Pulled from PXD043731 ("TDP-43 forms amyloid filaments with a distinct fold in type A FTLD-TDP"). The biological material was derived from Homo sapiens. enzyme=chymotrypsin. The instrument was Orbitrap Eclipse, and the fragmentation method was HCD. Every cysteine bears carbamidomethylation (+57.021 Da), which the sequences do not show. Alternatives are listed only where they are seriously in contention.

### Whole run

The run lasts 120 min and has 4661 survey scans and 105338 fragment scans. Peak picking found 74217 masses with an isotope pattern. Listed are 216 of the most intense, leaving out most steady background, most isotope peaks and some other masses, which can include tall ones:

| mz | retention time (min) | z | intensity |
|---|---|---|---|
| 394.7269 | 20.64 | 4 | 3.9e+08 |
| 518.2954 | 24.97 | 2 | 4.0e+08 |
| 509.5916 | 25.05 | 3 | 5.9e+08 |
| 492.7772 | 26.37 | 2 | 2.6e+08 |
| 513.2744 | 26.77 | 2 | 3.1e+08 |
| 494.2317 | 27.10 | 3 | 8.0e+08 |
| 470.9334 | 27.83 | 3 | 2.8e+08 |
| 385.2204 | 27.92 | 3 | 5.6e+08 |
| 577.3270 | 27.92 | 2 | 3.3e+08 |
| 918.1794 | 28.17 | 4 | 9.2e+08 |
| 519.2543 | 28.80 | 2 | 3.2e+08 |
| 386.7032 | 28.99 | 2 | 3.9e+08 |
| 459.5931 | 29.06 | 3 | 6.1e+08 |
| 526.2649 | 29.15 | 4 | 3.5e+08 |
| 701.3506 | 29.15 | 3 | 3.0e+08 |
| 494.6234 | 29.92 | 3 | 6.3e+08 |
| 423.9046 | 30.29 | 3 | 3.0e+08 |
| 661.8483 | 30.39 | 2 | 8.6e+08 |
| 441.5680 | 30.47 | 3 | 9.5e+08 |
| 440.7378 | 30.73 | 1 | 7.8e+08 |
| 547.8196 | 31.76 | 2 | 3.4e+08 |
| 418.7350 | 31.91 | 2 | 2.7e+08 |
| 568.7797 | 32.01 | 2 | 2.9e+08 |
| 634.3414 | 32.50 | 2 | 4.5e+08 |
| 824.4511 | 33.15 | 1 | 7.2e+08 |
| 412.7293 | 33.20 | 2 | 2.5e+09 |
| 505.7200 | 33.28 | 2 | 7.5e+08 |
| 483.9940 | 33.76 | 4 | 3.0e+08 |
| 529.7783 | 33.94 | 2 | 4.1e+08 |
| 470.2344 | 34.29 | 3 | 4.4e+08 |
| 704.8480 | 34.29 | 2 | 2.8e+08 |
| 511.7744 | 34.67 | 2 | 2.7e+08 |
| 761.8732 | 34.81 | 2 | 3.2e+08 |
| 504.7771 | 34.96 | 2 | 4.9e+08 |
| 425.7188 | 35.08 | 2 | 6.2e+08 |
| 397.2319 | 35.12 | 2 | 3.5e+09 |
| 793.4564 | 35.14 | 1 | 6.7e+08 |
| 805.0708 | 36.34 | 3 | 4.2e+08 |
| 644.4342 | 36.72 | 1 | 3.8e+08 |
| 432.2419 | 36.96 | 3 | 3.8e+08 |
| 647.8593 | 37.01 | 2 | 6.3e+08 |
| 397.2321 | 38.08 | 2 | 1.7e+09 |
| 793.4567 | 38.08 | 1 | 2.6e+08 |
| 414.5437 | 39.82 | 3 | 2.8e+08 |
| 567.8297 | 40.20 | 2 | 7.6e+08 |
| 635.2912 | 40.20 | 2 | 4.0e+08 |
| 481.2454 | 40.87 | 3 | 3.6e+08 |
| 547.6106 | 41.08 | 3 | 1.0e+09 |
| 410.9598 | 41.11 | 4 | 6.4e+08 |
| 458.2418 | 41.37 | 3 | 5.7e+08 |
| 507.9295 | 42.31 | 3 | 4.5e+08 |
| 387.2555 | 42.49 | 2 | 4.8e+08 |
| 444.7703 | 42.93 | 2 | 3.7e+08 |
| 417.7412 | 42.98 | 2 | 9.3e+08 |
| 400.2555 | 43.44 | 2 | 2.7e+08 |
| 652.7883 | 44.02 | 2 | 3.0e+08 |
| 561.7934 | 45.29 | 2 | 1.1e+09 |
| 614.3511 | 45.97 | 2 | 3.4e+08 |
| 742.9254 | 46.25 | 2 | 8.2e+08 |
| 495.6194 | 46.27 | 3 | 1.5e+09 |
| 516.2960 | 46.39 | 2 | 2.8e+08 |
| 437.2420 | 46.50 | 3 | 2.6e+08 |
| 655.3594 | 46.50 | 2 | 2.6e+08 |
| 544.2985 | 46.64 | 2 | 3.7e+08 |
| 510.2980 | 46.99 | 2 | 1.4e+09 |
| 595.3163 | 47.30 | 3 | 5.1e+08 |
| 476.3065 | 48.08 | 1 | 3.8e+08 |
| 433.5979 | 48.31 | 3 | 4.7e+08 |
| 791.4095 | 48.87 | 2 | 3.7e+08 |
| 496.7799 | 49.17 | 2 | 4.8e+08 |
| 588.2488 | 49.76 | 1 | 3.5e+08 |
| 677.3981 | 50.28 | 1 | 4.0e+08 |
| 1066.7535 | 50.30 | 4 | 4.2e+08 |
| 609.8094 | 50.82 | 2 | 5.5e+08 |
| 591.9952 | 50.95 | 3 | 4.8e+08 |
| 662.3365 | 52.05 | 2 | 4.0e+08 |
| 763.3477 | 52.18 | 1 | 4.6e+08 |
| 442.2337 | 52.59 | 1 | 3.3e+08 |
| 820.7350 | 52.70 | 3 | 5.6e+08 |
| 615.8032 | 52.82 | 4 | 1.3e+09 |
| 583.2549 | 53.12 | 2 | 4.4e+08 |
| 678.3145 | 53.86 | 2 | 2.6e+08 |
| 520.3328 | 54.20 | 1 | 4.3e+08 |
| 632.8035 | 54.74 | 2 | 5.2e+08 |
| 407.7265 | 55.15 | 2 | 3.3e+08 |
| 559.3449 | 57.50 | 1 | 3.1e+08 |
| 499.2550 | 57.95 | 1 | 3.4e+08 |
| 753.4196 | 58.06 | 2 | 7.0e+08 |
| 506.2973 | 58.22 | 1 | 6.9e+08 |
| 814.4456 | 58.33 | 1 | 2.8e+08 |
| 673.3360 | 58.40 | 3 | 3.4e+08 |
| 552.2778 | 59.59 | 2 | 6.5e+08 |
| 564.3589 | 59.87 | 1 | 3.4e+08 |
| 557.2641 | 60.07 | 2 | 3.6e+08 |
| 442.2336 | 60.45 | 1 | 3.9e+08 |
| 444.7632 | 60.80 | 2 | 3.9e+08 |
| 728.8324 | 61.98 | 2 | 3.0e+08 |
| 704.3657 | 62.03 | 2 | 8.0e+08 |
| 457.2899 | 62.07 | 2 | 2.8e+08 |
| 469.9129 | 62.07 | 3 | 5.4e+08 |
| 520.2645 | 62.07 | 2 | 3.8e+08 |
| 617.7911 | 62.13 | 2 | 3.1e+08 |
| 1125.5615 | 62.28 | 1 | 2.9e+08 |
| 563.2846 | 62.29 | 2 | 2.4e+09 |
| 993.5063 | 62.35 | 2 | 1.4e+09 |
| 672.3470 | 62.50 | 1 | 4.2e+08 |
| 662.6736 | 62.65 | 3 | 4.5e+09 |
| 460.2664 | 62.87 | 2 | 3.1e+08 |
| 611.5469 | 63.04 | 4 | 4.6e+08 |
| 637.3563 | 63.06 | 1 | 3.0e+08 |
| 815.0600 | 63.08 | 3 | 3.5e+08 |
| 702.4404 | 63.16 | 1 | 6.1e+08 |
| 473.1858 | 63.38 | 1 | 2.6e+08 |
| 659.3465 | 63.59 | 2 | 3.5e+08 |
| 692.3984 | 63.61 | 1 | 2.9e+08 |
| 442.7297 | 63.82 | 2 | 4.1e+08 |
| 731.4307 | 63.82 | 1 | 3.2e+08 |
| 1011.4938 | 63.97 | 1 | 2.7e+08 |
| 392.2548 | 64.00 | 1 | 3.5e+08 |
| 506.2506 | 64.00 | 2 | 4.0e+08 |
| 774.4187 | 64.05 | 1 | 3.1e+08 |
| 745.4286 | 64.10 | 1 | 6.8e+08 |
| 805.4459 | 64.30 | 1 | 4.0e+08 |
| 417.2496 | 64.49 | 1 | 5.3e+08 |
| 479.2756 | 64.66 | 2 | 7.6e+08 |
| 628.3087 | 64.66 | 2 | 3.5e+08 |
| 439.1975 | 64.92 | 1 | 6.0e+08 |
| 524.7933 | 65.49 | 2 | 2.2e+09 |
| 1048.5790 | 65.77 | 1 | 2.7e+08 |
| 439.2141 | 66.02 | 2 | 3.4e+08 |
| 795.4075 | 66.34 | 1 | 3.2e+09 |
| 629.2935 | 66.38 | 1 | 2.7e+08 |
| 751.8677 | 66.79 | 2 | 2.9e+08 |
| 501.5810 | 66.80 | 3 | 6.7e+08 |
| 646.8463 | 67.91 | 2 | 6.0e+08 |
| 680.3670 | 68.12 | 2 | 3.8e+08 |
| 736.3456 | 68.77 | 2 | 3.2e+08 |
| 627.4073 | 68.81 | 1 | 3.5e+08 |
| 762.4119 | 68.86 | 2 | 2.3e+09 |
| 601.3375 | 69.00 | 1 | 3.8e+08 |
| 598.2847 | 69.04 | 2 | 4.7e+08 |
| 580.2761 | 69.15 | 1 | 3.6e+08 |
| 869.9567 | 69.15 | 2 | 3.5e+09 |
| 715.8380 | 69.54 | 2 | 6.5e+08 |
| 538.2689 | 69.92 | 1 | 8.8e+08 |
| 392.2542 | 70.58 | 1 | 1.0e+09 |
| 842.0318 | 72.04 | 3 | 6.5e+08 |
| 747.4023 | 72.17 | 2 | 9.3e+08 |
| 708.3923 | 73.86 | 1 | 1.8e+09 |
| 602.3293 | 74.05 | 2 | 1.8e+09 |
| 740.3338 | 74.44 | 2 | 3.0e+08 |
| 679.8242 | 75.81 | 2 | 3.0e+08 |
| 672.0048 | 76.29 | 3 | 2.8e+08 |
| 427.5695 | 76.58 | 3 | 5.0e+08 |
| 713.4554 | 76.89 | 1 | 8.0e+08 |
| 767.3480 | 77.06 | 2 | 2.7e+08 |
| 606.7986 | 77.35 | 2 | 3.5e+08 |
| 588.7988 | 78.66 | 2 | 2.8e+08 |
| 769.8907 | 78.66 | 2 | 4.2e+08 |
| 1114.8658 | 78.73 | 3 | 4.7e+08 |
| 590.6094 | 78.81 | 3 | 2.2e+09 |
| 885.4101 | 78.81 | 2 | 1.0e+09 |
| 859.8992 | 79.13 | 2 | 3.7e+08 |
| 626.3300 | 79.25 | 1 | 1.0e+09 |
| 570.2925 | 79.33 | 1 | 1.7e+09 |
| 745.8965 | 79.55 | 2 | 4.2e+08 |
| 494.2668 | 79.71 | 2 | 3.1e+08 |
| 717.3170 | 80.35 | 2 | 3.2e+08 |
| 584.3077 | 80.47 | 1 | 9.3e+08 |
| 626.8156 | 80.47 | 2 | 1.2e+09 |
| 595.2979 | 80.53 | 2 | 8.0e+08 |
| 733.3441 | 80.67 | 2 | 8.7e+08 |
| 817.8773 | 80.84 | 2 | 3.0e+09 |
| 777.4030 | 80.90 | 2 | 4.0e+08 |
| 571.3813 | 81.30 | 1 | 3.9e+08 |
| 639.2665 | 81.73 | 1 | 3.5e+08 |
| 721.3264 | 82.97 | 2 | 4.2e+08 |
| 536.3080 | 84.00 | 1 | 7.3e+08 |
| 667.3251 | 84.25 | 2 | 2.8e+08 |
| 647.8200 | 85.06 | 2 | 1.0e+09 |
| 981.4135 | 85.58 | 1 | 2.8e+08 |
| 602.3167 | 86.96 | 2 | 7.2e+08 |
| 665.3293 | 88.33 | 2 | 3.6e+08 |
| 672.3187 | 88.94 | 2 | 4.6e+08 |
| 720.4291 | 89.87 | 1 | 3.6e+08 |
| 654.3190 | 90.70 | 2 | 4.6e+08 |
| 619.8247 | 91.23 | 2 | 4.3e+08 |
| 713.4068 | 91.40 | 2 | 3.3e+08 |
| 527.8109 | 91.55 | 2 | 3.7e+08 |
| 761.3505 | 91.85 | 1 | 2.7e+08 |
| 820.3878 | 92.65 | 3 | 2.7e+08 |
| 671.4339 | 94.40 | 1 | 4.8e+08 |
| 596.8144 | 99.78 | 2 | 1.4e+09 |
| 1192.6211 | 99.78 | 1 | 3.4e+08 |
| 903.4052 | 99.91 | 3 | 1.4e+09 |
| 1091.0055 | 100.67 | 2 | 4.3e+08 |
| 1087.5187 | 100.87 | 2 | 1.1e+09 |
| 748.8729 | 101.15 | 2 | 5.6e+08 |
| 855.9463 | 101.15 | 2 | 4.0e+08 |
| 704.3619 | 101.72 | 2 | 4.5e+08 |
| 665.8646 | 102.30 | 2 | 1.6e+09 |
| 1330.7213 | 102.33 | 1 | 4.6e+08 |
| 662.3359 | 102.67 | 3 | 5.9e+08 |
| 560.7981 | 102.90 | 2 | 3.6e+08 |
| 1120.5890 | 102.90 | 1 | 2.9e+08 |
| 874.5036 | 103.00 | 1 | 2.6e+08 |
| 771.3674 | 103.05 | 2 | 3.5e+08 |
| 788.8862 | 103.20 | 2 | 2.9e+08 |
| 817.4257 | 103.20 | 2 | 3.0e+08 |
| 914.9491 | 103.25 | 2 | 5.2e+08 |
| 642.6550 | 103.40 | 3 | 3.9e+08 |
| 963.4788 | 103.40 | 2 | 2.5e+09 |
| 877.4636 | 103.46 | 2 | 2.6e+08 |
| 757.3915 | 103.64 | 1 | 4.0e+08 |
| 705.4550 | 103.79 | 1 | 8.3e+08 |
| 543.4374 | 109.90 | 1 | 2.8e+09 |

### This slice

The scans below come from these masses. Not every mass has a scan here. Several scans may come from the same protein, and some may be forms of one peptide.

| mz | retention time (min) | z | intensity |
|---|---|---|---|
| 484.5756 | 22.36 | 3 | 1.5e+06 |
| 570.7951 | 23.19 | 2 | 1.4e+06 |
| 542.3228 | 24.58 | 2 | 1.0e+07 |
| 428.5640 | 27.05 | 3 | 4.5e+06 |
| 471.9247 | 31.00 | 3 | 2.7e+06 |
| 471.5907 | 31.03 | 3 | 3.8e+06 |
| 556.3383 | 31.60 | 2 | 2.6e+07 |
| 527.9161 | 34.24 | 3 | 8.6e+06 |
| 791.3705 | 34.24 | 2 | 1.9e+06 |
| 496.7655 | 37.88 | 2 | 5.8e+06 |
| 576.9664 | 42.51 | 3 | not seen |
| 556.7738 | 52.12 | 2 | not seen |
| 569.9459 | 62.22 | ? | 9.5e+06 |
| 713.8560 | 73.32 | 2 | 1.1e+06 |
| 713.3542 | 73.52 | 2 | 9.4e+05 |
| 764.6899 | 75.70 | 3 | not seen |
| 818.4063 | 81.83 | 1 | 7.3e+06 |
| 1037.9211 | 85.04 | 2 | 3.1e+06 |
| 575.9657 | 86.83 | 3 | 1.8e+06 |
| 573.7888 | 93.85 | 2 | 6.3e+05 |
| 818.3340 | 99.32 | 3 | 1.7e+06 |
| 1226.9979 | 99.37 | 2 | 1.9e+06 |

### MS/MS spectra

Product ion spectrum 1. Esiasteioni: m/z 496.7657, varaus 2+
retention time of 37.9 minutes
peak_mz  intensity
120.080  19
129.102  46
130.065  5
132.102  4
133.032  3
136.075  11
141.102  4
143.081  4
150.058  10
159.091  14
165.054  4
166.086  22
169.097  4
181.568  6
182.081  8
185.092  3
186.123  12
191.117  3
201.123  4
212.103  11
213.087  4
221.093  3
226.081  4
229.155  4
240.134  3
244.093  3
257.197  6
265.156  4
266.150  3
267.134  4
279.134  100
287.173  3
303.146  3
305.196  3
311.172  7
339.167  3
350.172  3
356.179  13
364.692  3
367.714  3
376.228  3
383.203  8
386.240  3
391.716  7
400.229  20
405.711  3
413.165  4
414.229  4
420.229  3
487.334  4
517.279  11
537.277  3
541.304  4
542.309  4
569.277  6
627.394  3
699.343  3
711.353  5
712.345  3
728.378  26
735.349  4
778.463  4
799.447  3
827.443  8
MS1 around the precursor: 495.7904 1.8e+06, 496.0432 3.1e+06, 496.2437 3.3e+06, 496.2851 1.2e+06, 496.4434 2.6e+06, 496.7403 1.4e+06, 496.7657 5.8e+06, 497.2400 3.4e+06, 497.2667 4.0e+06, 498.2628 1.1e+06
Fragment matches: y1 +F = 166.086 | y2 +V = 265.156 | b2 +KK = 257.197 | b3 +E = 386.240 | b4 +M = 517.279 | b6 +PN = 728.378 | b6²⁺ = 364.692 | b7 +V = 827.443 | b7²⁺ = 414.229 | b6-NH3 = 711.353 | b6-NH3²⁺ = 356.179 | b7-NH3²⁺ = 405.711 | a7 = 799.447 | internal PNV = 311.172 | immonium F = 120.080
Proposed peptides:
  KKEMPNVF | near certain
From: EH domain-containing protein 1 (EHD1, Q9H4M9)

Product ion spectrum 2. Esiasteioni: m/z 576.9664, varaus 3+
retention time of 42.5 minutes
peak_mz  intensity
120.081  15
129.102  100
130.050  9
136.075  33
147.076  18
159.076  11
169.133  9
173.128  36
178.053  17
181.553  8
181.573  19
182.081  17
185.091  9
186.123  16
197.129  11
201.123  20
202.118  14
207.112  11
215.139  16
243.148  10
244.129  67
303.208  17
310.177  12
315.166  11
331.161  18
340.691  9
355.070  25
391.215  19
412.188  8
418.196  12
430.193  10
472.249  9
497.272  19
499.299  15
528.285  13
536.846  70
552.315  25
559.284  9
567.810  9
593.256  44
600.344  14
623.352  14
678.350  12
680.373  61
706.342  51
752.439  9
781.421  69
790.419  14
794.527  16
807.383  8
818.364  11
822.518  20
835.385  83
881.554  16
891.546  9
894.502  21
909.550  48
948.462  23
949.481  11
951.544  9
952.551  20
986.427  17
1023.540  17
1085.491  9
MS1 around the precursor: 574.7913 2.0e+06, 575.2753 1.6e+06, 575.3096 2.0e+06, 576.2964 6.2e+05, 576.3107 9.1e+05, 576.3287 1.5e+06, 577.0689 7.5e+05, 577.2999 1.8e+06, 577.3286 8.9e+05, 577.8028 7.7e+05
Fragment matches: y1 +Y = 182.081 | y2 +K = 310.177 | y5 +GGK = 552.315 | y6 +A = 623.352 | y7 +G = 680.373 | y7²⁺ = 340.691 | y8 +T = 781.421 | y8²⁺ = 391.215 | y9 +I = 894.502 | y10 +E = 1023.540 | y13³⁺ +DYI = 472.249 | b3 +KAD = 315.166 | b4 +D = 430.193 | b5 +Y = 593.256 | b6 +I = 706.342 | b7 +E = 835.385 | b7²⁺ = 418.196 | b8 +I = 948.462 | y2-NH3²⁺ = 147.076 | b4-H2O = 412.188 | b7-NH3 = 818.364 | a6 = 678.350 | a7 = 807.383 | internal TG = 159.076 | internal GK = 186.123 | internal IT-H2O = 197.129 | internal IT = 215.139 | internal GGK = 243.148 | immonium Y = 136.075
Proposed peptides:
  KADDYIEITGAGGKKY | near certain
From: Deoxynucleoside triphosphate triphosphohydrolase SAMHD1 (SAMHD1, Q9Y3Z3)

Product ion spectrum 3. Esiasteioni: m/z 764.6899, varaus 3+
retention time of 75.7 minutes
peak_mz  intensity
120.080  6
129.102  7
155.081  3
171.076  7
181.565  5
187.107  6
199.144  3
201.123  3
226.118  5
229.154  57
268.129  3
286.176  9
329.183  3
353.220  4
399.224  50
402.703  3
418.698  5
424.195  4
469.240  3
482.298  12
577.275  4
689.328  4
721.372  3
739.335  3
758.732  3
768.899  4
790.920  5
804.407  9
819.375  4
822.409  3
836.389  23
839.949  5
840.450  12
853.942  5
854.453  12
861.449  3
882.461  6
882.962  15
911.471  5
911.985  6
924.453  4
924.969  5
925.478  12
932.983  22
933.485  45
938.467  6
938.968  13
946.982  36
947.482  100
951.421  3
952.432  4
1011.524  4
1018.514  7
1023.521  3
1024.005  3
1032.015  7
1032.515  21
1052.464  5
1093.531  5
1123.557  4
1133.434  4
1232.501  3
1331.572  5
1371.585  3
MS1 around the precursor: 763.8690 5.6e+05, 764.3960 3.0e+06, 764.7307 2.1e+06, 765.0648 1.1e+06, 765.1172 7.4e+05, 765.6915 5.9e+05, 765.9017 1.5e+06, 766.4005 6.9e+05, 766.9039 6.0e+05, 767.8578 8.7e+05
Fragment matches: y3²⁺ +ERF = 226.118 | y6 +SNS = 739.335 | y7 +P = 836.389 | y7²⁺ = 418.698 | y8 +D = 951.421 | y9 +T = 1052.464 | y12 +DGF = 1371.585 | b4 = 424.195 | b7 +PSL = 721.372 | b8 +T = 822.409 | b11 +VDG = 1093.531 | b8-H2O = 804.407 | b8-H2O²⁺ = 402.703 | immonium F = 120.080 | y8 M+1 = 952.432
Proposed peptides:
  HASQPSLTVDGFTDPSNSERF | very likely
From: Mothers against decapentaplegic homolog 2 (SMAD2, Q15796)

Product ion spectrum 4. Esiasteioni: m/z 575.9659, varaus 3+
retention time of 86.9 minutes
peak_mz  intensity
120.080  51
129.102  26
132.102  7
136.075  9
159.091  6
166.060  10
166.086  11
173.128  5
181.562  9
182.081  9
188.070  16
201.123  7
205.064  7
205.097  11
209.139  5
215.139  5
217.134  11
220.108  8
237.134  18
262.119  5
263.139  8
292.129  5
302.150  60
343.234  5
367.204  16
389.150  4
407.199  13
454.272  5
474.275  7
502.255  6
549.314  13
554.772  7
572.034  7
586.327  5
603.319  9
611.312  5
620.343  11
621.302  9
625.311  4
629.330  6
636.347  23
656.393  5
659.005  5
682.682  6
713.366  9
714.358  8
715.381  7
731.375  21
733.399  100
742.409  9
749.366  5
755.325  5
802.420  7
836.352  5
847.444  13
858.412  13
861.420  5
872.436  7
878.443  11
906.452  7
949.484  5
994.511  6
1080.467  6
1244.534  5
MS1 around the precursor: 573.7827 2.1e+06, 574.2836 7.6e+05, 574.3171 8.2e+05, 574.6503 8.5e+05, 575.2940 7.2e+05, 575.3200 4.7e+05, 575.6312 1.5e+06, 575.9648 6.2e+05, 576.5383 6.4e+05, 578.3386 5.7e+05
Fragment matches: y1 +F = 166.086 | y4 +LRN = 549.314 | y5 +S = 636.347 | y6 +P = 733.399 | y6²⁺ = 367.204 | y7 +N = 847.444 | y8 +F = 994.511 | b3 +KTI = 343.234 | b4 +M = 474.275 | b5 +E = 603.319 | b6 +Q = 731.375 | b7 +F = 878.443 | y2-H2O = 262.119 | b6-H2O = 713.366 | b7-NH3 = 861.420 | internal SL-CO = 173.128 | internal SL = 201.123 | internal TI = 215.139 | internal MEQ = 389.150 | immonium F = 120.080
Proposed peptides:
  KTIMEQFNPSLRNF picked at isotope +1 | near certain
From: BAR/IMD domain-containing adapter protein 2 (BAIAP2, Q9UQB8)

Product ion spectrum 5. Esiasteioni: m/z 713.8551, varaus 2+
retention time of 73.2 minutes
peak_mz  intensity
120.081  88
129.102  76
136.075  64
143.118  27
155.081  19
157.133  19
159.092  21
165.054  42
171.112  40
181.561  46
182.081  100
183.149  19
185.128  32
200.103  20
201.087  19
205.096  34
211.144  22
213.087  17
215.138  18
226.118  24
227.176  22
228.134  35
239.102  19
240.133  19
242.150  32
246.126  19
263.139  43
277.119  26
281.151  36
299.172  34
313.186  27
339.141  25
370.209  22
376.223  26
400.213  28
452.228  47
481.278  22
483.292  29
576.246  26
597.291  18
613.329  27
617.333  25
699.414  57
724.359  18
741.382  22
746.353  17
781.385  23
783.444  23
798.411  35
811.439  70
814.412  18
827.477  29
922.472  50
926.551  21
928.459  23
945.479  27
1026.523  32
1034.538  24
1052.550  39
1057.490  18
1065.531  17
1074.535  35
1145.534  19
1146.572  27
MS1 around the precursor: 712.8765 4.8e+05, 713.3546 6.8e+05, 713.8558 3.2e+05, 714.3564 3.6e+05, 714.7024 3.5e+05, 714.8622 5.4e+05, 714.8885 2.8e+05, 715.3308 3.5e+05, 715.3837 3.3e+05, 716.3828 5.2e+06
Fragment matches: y1 +Y = 182.081 | y2 +V = 281.151 | b2 +LA = 185.128 | b3 +Q = 313.186 | b6 +SVN = 613.329 | b7 +Q = 741.382 | b8 +G = 798.411 | b9 +F = 945.479 | y2-H2O = 263.139 | b5-H2O = 481.278 | b7-NH3 = 724.359 | b8-NH3 = 781.385 | b9-NH3 = 928.459 | b10-NH3 = 1057.490 | a2 = 157.133 | immonium F = 120.081 | immonium Y = 136.075
Proposed peptides:
  LAQSVNQGFEAVY picked at isotope +1 | near certain
From: Mothers against decapentaplegic homolog 2 (SMAD2, Q15796) (or a close relative)

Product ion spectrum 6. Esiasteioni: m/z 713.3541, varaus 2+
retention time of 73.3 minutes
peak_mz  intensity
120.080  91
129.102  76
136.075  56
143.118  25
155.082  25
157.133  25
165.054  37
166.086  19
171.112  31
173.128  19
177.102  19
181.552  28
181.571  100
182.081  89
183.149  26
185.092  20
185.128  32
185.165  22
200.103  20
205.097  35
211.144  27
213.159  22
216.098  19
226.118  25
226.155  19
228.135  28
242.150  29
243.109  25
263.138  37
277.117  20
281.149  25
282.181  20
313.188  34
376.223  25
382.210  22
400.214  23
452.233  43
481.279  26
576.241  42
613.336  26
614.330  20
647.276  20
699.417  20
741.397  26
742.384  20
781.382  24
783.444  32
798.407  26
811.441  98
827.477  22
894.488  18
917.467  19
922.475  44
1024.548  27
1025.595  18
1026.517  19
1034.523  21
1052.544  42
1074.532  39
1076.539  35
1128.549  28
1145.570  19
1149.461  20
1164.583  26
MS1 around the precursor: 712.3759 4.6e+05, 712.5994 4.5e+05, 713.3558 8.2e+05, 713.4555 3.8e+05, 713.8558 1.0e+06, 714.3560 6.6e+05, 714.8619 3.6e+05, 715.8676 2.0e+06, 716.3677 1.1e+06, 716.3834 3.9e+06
Fragment matches: y1 +Y = 182.081 | y2 +V = 281.149 | b2 +LA = 185.128 | b3 +Q = 313.188 | b4 +S = 400.214 | b6 +VN = 613.336 | b7 +Q = 741.397 | b8 +G = 798.407 | b10 +FE = 1074.532 | b11 +A = 1145.570 | y2-H2O = 263.138 | b4-H2O = 382.210 | b5-H2O = 481.279 | b8-NH3 = 781.382 | b11-NH3 = 1128.549 | a2 = 157.133 | immonium F = 120.080 | immonium Y = 136.075
Proposed peptides:
  LAQSVNQGFEAVY | near certain
From: Mothers against decapentaplegic homolog 2 (SMAD2, Q15796) (or a close relative)

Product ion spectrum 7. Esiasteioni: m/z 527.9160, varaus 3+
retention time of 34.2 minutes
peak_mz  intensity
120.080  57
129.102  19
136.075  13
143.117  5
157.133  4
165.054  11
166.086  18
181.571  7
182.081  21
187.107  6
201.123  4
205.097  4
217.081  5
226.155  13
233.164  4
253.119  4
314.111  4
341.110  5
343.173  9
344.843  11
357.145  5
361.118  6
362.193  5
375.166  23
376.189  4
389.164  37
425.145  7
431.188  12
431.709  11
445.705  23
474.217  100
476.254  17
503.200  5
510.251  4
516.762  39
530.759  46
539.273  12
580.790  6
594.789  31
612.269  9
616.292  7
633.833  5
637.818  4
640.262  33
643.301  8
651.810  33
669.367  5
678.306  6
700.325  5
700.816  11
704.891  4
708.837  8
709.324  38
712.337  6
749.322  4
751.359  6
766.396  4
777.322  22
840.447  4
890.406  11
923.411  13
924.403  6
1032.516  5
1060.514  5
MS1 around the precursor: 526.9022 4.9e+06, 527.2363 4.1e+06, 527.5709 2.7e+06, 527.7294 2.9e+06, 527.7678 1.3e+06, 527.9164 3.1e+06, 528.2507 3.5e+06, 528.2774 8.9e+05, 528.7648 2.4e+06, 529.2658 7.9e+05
Fragment matches: y1 +F = 166.086 | b3 +ARD = 343.173 | b4 +C = 503.200 | b5 +H = 640.262 | b6 +H = 777.322 | b6²⁺ = 389.164 | b7 +L = 890.406 | b7²⁺ = 445.705 | b8²⁺ +G = 474.217 | b9 +I = 1060.514 | b9²⁺ = 530.759 | b10²⁺ +Q = 594.789 | b11²⁺ +N = 651.810 | b12²⁺ +N = 708.837 | b11-NH3²⁺ = 643.301 | b12-NH3²⁺ = 700.325 | a5 = 612.269 | a6 = 749.322 | a9 = 1032.516 | immonium F = 120.080
Proposed peptides:
  ARDCHHLGIQNNF | near certain
From: Deoxynucleoside triphosphate triphosphohydrolase SAMHD1 (SAMHD1, Q9Y3Z3)

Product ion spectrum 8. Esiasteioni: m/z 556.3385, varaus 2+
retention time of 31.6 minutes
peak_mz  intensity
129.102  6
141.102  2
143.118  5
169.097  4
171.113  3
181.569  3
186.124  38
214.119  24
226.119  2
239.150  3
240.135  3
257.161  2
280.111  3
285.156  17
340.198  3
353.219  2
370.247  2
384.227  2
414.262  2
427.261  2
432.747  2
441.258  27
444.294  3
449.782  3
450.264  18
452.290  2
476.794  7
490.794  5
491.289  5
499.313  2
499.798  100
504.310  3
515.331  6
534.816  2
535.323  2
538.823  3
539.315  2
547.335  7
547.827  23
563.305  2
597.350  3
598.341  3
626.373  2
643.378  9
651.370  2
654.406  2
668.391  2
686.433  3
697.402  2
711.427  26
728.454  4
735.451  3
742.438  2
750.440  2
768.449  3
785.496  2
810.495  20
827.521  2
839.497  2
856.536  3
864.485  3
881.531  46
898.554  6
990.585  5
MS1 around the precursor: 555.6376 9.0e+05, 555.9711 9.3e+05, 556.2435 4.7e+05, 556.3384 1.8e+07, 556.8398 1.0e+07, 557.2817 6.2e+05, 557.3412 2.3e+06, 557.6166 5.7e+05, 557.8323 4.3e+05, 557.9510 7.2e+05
Fragment matches: y4 = 444.294 | y5 +A = 515.331 | y7 +GR = 728.454 | y8 +V = 827.521 | y8²⁺ = 414.262 | y9 +A = 898.554 | y9²⁺ = 449.782 | y10²⁺ +V = 499.313 | b2 +NV = 214.119 | b3 +A = 285.156 | b4 +V = 384.227 | b6 +GR = 597.350 | b7 +A = 668.391 | b9²⁺ +GR = 441.258 | b10²⁺ +V = 490.794 | y3-NH3 = 370.247 | y4-NH3 = 427.261 | y6-NH3 = 654.406 | y7-NH3 = 711.427 | y8-NH3 = 810.495 | y9-NH3 = 881.531 | b7-NH3 = 651.370 | b9-NH3 = 864.485 | b9-NH3²⁺ = 432.747 | a2 = 186.124 | a3 = 257.161 | parent-H2O²⁺ = 547.335 | parent-NH3²⁺ = 547.827 | internal VA-CO = 143.118 | internal VA = 171.113
Proposed peptides:
  NVAVGRAGRVL | near certain
From: Profilin-2 (PFN2, P35080)

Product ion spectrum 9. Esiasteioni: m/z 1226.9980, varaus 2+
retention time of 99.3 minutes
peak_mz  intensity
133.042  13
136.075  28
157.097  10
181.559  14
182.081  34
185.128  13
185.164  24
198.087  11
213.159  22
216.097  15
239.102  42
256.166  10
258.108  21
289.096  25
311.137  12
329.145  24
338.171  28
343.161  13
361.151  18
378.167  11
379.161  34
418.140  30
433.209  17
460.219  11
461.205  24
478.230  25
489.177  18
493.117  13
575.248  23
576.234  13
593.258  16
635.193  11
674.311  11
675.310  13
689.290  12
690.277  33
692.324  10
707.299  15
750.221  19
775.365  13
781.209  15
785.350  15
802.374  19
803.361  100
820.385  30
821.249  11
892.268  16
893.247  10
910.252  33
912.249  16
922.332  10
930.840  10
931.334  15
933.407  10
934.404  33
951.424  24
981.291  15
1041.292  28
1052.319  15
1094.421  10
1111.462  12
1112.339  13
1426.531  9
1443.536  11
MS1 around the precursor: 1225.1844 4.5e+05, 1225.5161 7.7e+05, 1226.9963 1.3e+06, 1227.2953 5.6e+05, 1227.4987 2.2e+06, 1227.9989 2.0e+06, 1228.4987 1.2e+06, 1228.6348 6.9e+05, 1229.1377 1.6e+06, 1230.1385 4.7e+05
Fragment matches: y1 +Y = 182.081 | y2 +G = 239.102 | y3 +V = 338.171 | b2 +QS = 216.097 | b3 +Y = 379.161 | b4 +V = 478.230 | b5 +D = 593.258 | b6 +N = 707.299 | b7 +L = 820.385 | b8 +M = 951.424 | b9 +C = 1111.462 | b12 +DGC = 1443.536 | b2-H2O = 198.087 | b3-H2O = 361.151 | b4-H2O = 460.219 | b4-NH3 = 461.205 | b5-H2O = 575.248 | b5-NH3 = 576.234 | b6-H2O = 689.290 | b6-NH3 = 690.277 | b7-H2O = 802.374 | b7-NH3 = 803.361 | b8-H2O = 933.407 | b8-NH3 = 934.404 | b9-NH3 = 1094.421 | internal VG = 157.097 | internal AI = 185.128 | internal IV-CO = 185.164 | internal IV = 213.159 | internal AAI = 256.166 | internal QE = 258.108 | internal CQ = 289.096 | internal VDN = 329.145 | internal DNL = 343.161 | internal YVD = 378.167 | internal CQE = 418.140 | internal CQEA = 489.177 | internal CDGC = 493.117 | immonium C(cam) = 133.042 | immonium Y = 136.075
Proposed peptides:
  QSYVDNLMCDGCCQEAAIVGY | near certain
From: Profilin-2 (PFN2, P35080)

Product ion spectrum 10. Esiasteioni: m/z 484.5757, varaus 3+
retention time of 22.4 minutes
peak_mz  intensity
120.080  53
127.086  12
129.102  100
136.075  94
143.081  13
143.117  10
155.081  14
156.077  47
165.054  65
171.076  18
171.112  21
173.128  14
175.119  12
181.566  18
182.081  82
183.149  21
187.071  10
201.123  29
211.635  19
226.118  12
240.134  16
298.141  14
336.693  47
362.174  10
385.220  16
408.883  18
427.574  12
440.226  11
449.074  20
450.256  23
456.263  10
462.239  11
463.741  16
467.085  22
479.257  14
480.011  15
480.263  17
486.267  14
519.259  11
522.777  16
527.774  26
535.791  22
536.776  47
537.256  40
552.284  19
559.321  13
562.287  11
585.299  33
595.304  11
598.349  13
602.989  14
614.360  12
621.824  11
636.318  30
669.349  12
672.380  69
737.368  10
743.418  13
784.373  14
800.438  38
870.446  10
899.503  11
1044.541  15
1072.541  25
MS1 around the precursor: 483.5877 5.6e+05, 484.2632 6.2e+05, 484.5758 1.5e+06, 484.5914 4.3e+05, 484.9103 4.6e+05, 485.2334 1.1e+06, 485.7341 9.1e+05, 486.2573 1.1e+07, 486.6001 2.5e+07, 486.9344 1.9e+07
Fragment matches: y1 +Y = 182.081 | b3 +DIR = 385.220 | b4 +T = 486.267 | b5 +K = 614.360 | b10 = 1072.541 | b10²⁺ = 536.776 | b11²⁺ +P = 585.299 | y3-H2O = 362.174 | b9-NH3²⁺ = 463.741 | b10-H2O²⁺ = 527.774 | a2 = 201.123 | a10 = 1044.541 | immonium Y = 136.075
Proposed peptides:
  DIRTKSQGGEPTY | near certain
From: Profilin-2 (PFN2, P35080)

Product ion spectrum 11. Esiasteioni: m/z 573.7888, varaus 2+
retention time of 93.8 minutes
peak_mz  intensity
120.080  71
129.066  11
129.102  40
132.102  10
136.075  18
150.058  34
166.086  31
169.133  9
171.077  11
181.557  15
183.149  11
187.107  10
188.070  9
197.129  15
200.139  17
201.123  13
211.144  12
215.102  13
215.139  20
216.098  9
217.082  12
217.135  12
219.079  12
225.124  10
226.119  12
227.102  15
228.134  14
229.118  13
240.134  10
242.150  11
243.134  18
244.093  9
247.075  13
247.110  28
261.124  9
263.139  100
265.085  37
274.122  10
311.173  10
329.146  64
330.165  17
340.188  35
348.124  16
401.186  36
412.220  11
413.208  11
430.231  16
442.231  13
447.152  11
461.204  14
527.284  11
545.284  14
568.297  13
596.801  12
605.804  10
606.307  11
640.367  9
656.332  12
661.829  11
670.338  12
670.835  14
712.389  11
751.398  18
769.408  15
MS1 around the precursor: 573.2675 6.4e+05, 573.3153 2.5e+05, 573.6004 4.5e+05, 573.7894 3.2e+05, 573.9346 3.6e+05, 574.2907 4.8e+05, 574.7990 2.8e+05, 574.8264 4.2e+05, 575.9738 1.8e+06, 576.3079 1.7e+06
Fragment matches: y1 +M = 150.058 | y2 +D = 265.085 | b2 +QS = 216.098 | b4 +IT = 430.231 | b5 +P = 527.284 | b6 +I = 640.367 | b7 +E = 769.408 | y2-H2O = 247.075 | b3-H2O = 311.173 | b4-H2O = 412.220 | b4-NH3 = 413.208 | b7-H2O = 751.398
Proposed peptides:
  QSITPIEIDM | near certain
From: Profilin-2 (PFN2, P35080)

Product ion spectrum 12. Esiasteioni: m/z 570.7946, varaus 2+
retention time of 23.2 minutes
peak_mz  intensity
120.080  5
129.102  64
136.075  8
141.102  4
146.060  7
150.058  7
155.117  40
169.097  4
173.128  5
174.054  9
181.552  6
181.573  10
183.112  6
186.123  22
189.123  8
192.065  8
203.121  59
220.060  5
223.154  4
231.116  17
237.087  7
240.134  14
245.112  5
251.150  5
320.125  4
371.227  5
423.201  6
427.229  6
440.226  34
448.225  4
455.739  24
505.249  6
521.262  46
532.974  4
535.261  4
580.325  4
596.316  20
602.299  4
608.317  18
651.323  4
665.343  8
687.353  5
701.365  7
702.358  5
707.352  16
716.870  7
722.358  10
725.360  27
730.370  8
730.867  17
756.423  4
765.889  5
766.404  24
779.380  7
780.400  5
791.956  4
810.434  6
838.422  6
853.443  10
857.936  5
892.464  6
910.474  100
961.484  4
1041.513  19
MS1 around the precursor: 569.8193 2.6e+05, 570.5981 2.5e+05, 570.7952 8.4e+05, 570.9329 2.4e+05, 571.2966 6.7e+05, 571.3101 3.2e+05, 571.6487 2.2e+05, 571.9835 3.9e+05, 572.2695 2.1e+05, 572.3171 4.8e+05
Fragment matches: y2 +GL = 189.123 | y5 +HGG = 440.226 | y7 +GV = 596.316 | y8 +E = 725.360 | y9 +K = 853.443 | y9²⁺ = 427.229 | y10 +G = 910.474 | y10²⁺ = 455.739 | y11 +M = 1041.513 | y11²⁺ = 521.262 | b2 +VM = 231.116 | b6 = 602.299 | b7 +V = 701.365 | b8 +H = 838.422 | b9²⁺ +G = 448.225 | b11²⁺ +GG = 505.249 | y8-H2O = 707.352 | y10-H2O = 892.464 | a2 = 203.121 | a8 = 810.434 | internal GK = 186.123 | internal EGVH = 423.201
Proposed peptides:
  VMGKEGVHGGGL | near certain
From: Profilin-2 (PFN2, P35080)

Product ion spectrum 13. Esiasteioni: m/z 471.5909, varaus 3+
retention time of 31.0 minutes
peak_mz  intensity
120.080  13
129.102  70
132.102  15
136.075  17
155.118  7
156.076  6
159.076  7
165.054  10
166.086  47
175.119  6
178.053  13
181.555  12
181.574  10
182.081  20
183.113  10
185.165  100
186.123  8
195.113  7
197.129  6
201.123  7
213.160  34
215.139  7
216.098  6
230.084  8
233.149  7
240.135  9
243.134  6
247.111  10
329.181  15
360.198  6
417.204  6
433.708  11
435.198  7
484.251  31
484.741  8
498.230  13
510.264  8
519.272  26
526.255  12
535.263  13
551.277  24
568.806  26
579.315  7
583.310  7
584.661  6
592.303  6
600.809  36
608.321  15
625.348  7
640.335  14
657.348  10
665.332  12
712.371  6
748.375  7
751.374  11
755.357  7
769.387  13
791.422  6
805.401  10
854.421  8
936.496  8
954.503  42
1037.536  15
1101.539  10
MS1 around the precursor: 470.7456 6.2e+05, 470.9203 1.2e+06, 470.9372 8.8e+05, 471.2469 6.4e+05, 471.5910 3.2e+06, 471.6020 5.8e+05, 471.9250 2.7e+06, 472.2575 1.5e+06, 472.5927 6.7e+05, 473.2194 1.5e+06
Fragment matches: y1 +L = 132.102 | y2 +T = 233.149 | y5 +HGG = 484.251 | y6 +V = 583.310 | y7 +G = 640.335 | y8 +E = 769.387 | y10 +GK = 954.503 | y11 +M(+15.99) = 1101.539 | y11²⁺ = 551.277 | y12²⁺ +V = 600.809 | y13²⁺ +I = 657.348 | b2 +VI = 213.160 | y2-H2O = 215.139 | y4-H2O = 329.181 | y8-H2O = 751.374 | y10-H2O = 936.496 | y11-CH4SO = 1037.536 | y11-CH4SO²⁺ = 519.272 | y12-CH4SO²⁺ = 568.806 | y12-NH3²⁺ = 592.303 | y13-CH4SO²⁺ = 625.348 | a2 = 185.165 | internal GT = 159.076 | internal GK = 186.123 | internal GGT = 216.098 | internal VM(+15.99) = 247.111 | internal IVM(+15.99) = 360.198
Proposed peptides:
  VIVM(+15.99)GKEGVHGGTL | near certain
From: a variant or close relative of Profilin-2 (PFN2, P35080)

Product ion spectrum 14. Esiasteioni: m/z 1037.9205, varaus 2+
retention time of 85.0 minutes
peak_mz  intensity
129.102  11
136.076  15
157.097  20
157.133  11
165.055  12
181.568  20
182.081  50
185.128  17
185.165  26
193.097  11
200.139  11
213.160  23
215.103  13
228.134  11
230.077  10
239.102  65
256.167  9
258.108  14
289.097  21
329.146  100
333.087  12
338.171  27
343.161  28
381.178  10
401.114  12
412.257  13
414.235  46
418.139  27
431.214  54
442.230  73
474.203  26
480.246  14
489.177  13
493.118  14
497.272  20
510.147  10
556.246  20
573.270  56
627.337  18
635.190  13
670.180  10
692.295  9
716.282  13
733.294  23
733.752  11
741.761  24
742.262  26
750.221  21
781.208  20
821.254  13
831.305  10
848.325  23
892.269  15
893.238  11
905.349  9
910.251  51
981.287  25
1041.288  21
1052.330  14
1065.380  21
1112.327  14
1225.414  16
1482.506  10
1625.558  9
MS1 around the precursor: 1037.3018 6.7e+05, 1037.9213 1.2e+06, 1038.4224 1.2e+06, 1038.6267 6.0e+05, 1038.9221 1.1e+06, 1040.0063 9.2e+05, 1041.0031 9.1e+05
Relative to scan 9, the neutral mass is about 378.16 Da lighter. Shared peaks include that scan's y1, y2 and y3. Shifted by that mass: that scan's b5 to 215.103 (b2 here), b6 to 329.146 (b3 here), b7 to 442.230 (b4 here), b8 to 573.270 (b5 here), b9 to 733.294 (b6 here).
Fragment matches: y1 +Y = 182.081 | y2 +G = 239.102 | y3 +V = 338.171 | b2 +VD = 215.103 | b3 +N = 329.146 | b4 +L = 442.230 | b5 +M = 573.270 | b6 +C = 733.294 | b7 +D = 848.325 | b8 +G = 905.349 | b9 +C = 1065.380 | b10 +C = 1225.414 | b12 +QE = 1482.506 | b5-NH3 = 556.246 | b6-NH3 = 716.282 | b7-NH3 = 831.305 | a4 = 414.235 | internal AAI = 256.167 | internal CDG = 333.087 | internal DNL = 343.161 | internal CQE = 418.139 | internal DNLM = 474.203 | internal CQEA = 489.177 | internal CDGC = 493.118 | immonium Y = 136.076
Proposed peptides:
  VDNLMCDGCCQEAAIVGY | near certain
From: Profilin-2 (PFN2, P35080)

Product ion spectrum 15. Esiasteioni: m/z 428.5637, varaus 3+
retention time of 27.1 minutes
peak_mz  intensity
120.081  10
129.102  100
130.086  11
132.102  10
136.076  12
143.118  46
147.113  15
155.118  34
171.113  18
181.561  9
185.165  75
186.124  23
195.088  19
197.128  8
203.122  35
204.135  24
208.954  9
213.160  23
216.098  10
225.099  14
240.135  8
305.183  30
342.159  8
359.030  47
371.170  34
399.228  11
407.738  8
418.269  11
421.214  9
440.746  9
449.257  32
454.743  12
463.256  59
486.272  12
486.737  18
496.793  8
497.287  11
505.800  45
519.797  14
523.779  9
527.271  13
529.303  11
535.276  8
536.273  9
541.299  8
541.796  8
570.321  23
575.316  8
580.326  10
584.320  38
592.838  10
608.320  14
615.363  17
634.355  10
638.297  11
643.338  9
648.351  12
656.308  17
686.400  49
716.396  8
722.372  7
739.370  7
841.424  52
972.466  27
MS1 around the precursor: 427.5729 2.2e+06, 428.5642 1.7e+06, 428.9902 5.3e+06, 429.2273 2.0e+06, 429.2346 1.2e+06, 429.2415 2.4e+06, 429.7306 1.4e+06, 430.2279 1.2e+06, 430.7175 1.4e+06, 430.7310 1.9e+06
Against scan 13, the neutral mass is about 129.08 Da lighter. Shared peaks include that scan's b2. Shifted by that mass, divided by the ion's charge: that scan's y11 to 972.466 (y10 here), y11²⁺ to 486.737 (y10²⁺ here), y12²⁺ to 536.273 (y11²⁺ here).
Fragment matches: y4 = 371.170 | y7 +EGV = 656.308 | y9 +GK = 841.424 | y9²⁺ = 421.214 | y10 +M = 972.466 | y10²⁺ = 486.737 | y11²⁺ +V = 536.273 | b2 +VI = 213.160 | b8²⁺ = 407.738 | y3-H2O = 216.098 | y7-H2O = 638.297 | y11-H2O²⁺ = 527.271 | a2 = 185.165
Proposed peptides:
  VIVMGKEGVHGGT | very likely
From: a variant or close relative of Profilin-2 (PFN2, P35080)

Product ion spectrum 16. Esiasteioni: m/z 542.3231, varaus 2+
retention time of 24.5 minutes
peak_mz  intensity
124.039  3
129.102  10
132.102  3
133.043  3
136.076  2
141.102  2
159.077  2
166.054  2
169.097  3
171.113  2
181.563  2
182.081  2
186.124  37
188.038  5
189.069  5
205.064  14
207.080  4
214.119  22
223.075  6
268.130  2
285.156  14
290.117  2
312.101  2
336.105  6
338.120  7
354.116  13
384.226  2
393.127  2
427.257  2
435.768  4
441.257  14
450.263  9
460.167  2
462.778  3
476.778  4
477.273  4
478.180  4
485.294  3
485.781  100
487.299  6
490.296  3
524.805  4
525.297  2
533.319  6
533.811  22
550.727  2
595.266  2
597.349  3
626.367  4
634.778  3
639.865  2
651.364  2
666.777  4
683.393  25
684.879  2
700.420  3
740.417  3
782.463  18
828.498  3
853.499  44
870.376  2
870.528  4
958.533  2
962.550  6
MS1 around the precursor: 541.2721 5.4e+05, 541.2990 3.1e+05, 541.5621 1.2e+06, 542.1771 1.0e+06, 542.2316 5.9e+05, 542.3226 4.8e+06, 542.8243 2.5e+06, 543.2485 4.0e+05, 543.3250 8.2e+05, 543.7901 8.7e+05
Fragment matches: y1 +L = 132.102 | y5 = 487.299 | y7 +GR = 700.420 | y9 +AV = 870.528 | y9²⁺ = 435.768 | b2 +NV = 214.119 | b3 +A = 285.156 | b4 +V = 384.226 | b6 +GR = 597.349 | b9²⁺ +AGR = 441.257 | b10²⁺ +A = 476.778 | y6-NH3 = 626.367 | y7-NH3 = 683.393 | y8-NH3 = 782.463 | y9-NH3 = 853.499 | y9-NH3²⁺ = 427.257 | b3-NH3 = 268.130 | b7-NH3 = 651.364 | a2 = 186.124 | parent-H2O²⁺ = 533.319 | parent-NH3²⁺ = 533.811 | internal VA = 171.113
Proposed peptides:
  NVAVGRAGRAL | near certain
From: a variant or close relative of Profilin-2 (PFN2, P35080)

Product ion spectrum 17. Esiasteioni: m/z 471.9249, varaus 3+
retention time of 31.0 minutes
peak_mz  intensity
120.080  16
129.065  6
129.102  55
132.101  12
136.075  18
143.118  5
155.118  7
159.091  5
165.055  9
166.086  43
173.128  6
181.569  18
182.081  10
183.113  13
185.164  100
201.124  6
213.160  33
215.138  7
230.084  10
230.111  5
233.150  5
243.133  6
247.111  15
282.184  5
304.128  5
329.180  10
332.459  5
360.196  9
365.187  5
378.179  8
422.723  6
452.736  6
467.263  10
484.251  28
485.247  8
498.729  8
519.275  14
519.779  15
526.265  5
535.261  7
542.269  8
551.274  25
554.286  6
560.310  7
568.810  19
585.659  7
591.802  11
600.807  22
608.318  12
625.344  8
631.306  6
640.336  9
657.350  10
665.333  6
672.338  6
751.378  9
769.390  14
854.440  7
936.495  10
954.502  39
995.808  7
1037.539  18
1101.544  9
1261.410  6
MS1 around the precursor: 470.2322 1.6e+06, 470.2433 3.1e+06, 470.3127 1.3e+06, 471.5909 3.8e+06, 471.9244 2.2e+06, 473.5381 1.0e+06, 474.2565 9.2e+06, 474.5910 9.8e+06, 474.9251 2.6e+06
Fragment matches: y1 +L = 132.101 | y2 +T = 233.150 | y5 +HGG = 484.251 | y7 +GV = 640.336 | y8 +E = 769.390 | y10 +GK = 954.502 | y11 +M(+15.99) = 1101.544 | y11²⁺ = 551.274 | y12²⁺ +V = 600.807 | y13²⁺ +I = 657.350 | b2 +VI = 213.160 | y2-H2O = 215.138 | y4-H2O = 329.180 | y8-H2O = 751.378 | y10-H2O = 936.495 | y11-CH4SO = 1037.539 | y11-CH4SO²⁺ = 519.275 | y11-H2O²⁺ = 542.269 | y12-CH4SO²⁺ = 568.810 | y12-H2O²⁺ = 591.802 | a2 = 185.164 | internal VM(+15.99) = 247.111 | internal IVM(+15.99) = 360.196 | y11-CH4SO²⁺ M+1 = 519.779
Proposed peptides:
  VIVM(+15.99)GKEGVHGGTL picked at isotope +1 | near certain
From: a variant or close relative of Profilin-2 (PFN2, P35080)

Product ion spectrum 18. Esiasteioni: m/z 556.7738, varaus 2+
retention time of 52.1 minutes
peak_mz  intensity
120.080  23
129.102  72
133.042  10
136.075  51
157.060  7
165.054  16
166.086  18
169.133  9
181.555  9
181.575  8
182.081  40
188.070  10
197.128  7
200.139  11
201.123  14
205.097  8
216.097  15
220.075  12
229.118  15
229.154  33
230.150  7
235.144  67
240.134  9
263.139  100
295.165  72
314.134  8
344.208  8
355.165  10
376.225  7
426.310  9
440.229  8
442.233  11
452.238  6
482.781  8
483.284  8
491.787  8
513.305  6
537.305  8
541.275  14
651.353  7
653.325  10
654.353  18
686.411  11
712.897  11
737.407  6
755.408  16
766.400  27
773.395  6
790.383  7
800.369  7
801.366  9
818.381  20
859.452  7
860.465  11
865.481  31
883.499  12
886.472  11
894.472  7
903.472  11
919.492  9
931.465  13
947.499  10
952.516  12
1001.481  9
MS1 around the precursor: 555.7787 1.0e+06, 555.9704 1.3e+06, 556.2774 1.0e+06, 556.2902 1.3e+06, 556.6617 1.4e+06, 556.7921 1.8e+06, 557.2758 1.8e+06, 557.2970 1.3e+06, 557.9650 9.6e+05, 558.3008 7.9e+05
Fragment matches: y1 +Y = 182.081 | y2 +L = 295.165 | y5 +RDS = 653.325 | y7 +VI = 865.481 | y8 +S = 952.516 | b7 = 818.381 | b8 +L = 931.465 | b7-H2O = 800.369 | a1 = 133.042 | a2 = 220.075 | a7 = 790.383 | a8 = 903.472 | immonium Y = 136.075
Proposed peptides:
  CSVIRDSLY | near certain
From: Profilin-2 (PFN2, P35080)

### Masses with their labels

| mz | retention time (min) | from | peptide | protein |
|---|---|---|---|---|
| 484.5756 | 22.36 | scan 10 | DIRTKSQGGEPTY | PFN2 |
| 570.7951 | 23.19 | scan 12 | VMGKEGVHGGGL | PFN2 |
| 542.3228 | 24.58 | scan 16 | NVAVGRAGRAL | a variant or close relative of PFN2 |
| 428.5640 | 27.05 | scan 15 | VIVMGKEGVHGGT | a variant or close relative of PFN2 |
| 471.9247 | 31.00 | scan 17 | VIVM(+15.99)GKEGVHGGTL picked at isotope +1 | a variant or close relative of PFN2 |
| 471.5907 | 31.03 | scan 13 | VIVM(+15.99)GKEGVHGGTL | a variant or close relative of PFN2 |
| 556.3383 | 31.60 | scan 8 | NVAVGRAGRVL | PFN2 |
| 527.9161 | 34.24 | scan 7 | ARDCHHLGIQNNF | SAMHD1 |
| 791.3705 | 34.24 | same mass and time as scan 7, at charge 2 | ARDCHHLGIQNNF | SAMHD1 |
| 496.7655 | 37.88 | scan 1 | KKEMPNVF | EHD1 |
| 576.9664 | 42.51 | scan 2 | KADDYIEITGAGGKKY | SAMHD1 |
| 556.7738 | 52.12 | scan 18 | CSVIRDSLY | PFN2 |
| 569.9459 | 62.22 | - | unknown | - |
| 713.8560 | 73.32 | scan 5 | LAQSVNQGFEAVY picked at isotope +1 | SMAD2 (or a close relative) |
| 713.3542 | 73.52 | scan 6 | LAQSVNQGFEAVY | SMAD2 (or a close relative) |
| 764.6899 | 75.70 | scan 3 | HASQPSLTVDGFTDPSNSERF | SMAD2 |
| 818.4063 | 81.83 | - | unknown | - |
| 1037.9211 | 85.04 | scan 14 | VDNLMCDGCCQEAAIVGY | PFN2 |
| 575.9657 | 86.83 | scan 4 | KTIMEQFNPSLRNF picked at isotope +1 | BAIAP2 |
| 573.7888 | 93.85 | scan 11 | QSITPIEIDM | PFN2 |
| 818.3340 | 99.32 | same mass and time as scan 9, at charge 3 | QSYVDNLMCDGCCQEAAIVGY | PFN2 |
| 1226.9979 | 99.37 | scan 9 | QSYVDNLMCDGCCQEAAIVGY | PFN2 |

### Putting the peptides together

- Scans 2 and 7: 2 peptides of Deoxynucleoside triphosphate triphosphohydrolase SAMHD1 (SAMHD1, Q9Y3Z3). These scans cover residues 317-329 and 392-407 of its 626 residues.
- Scans 3, 5 and 6: 2 peptides of Mothers against decapentaplegic homolog 2 (SMAD2, Q15796). These scans cover residues 291-311 and 394-406 of its 467 residues. 1 of the peptides could also come from a close relative.
- Scans 8, 9, 10, 11, 12, 13, 14, 15, 16, 17 and 18: 10 peptides of Profilin-2 (PFN2, P35080) or of its close relatives.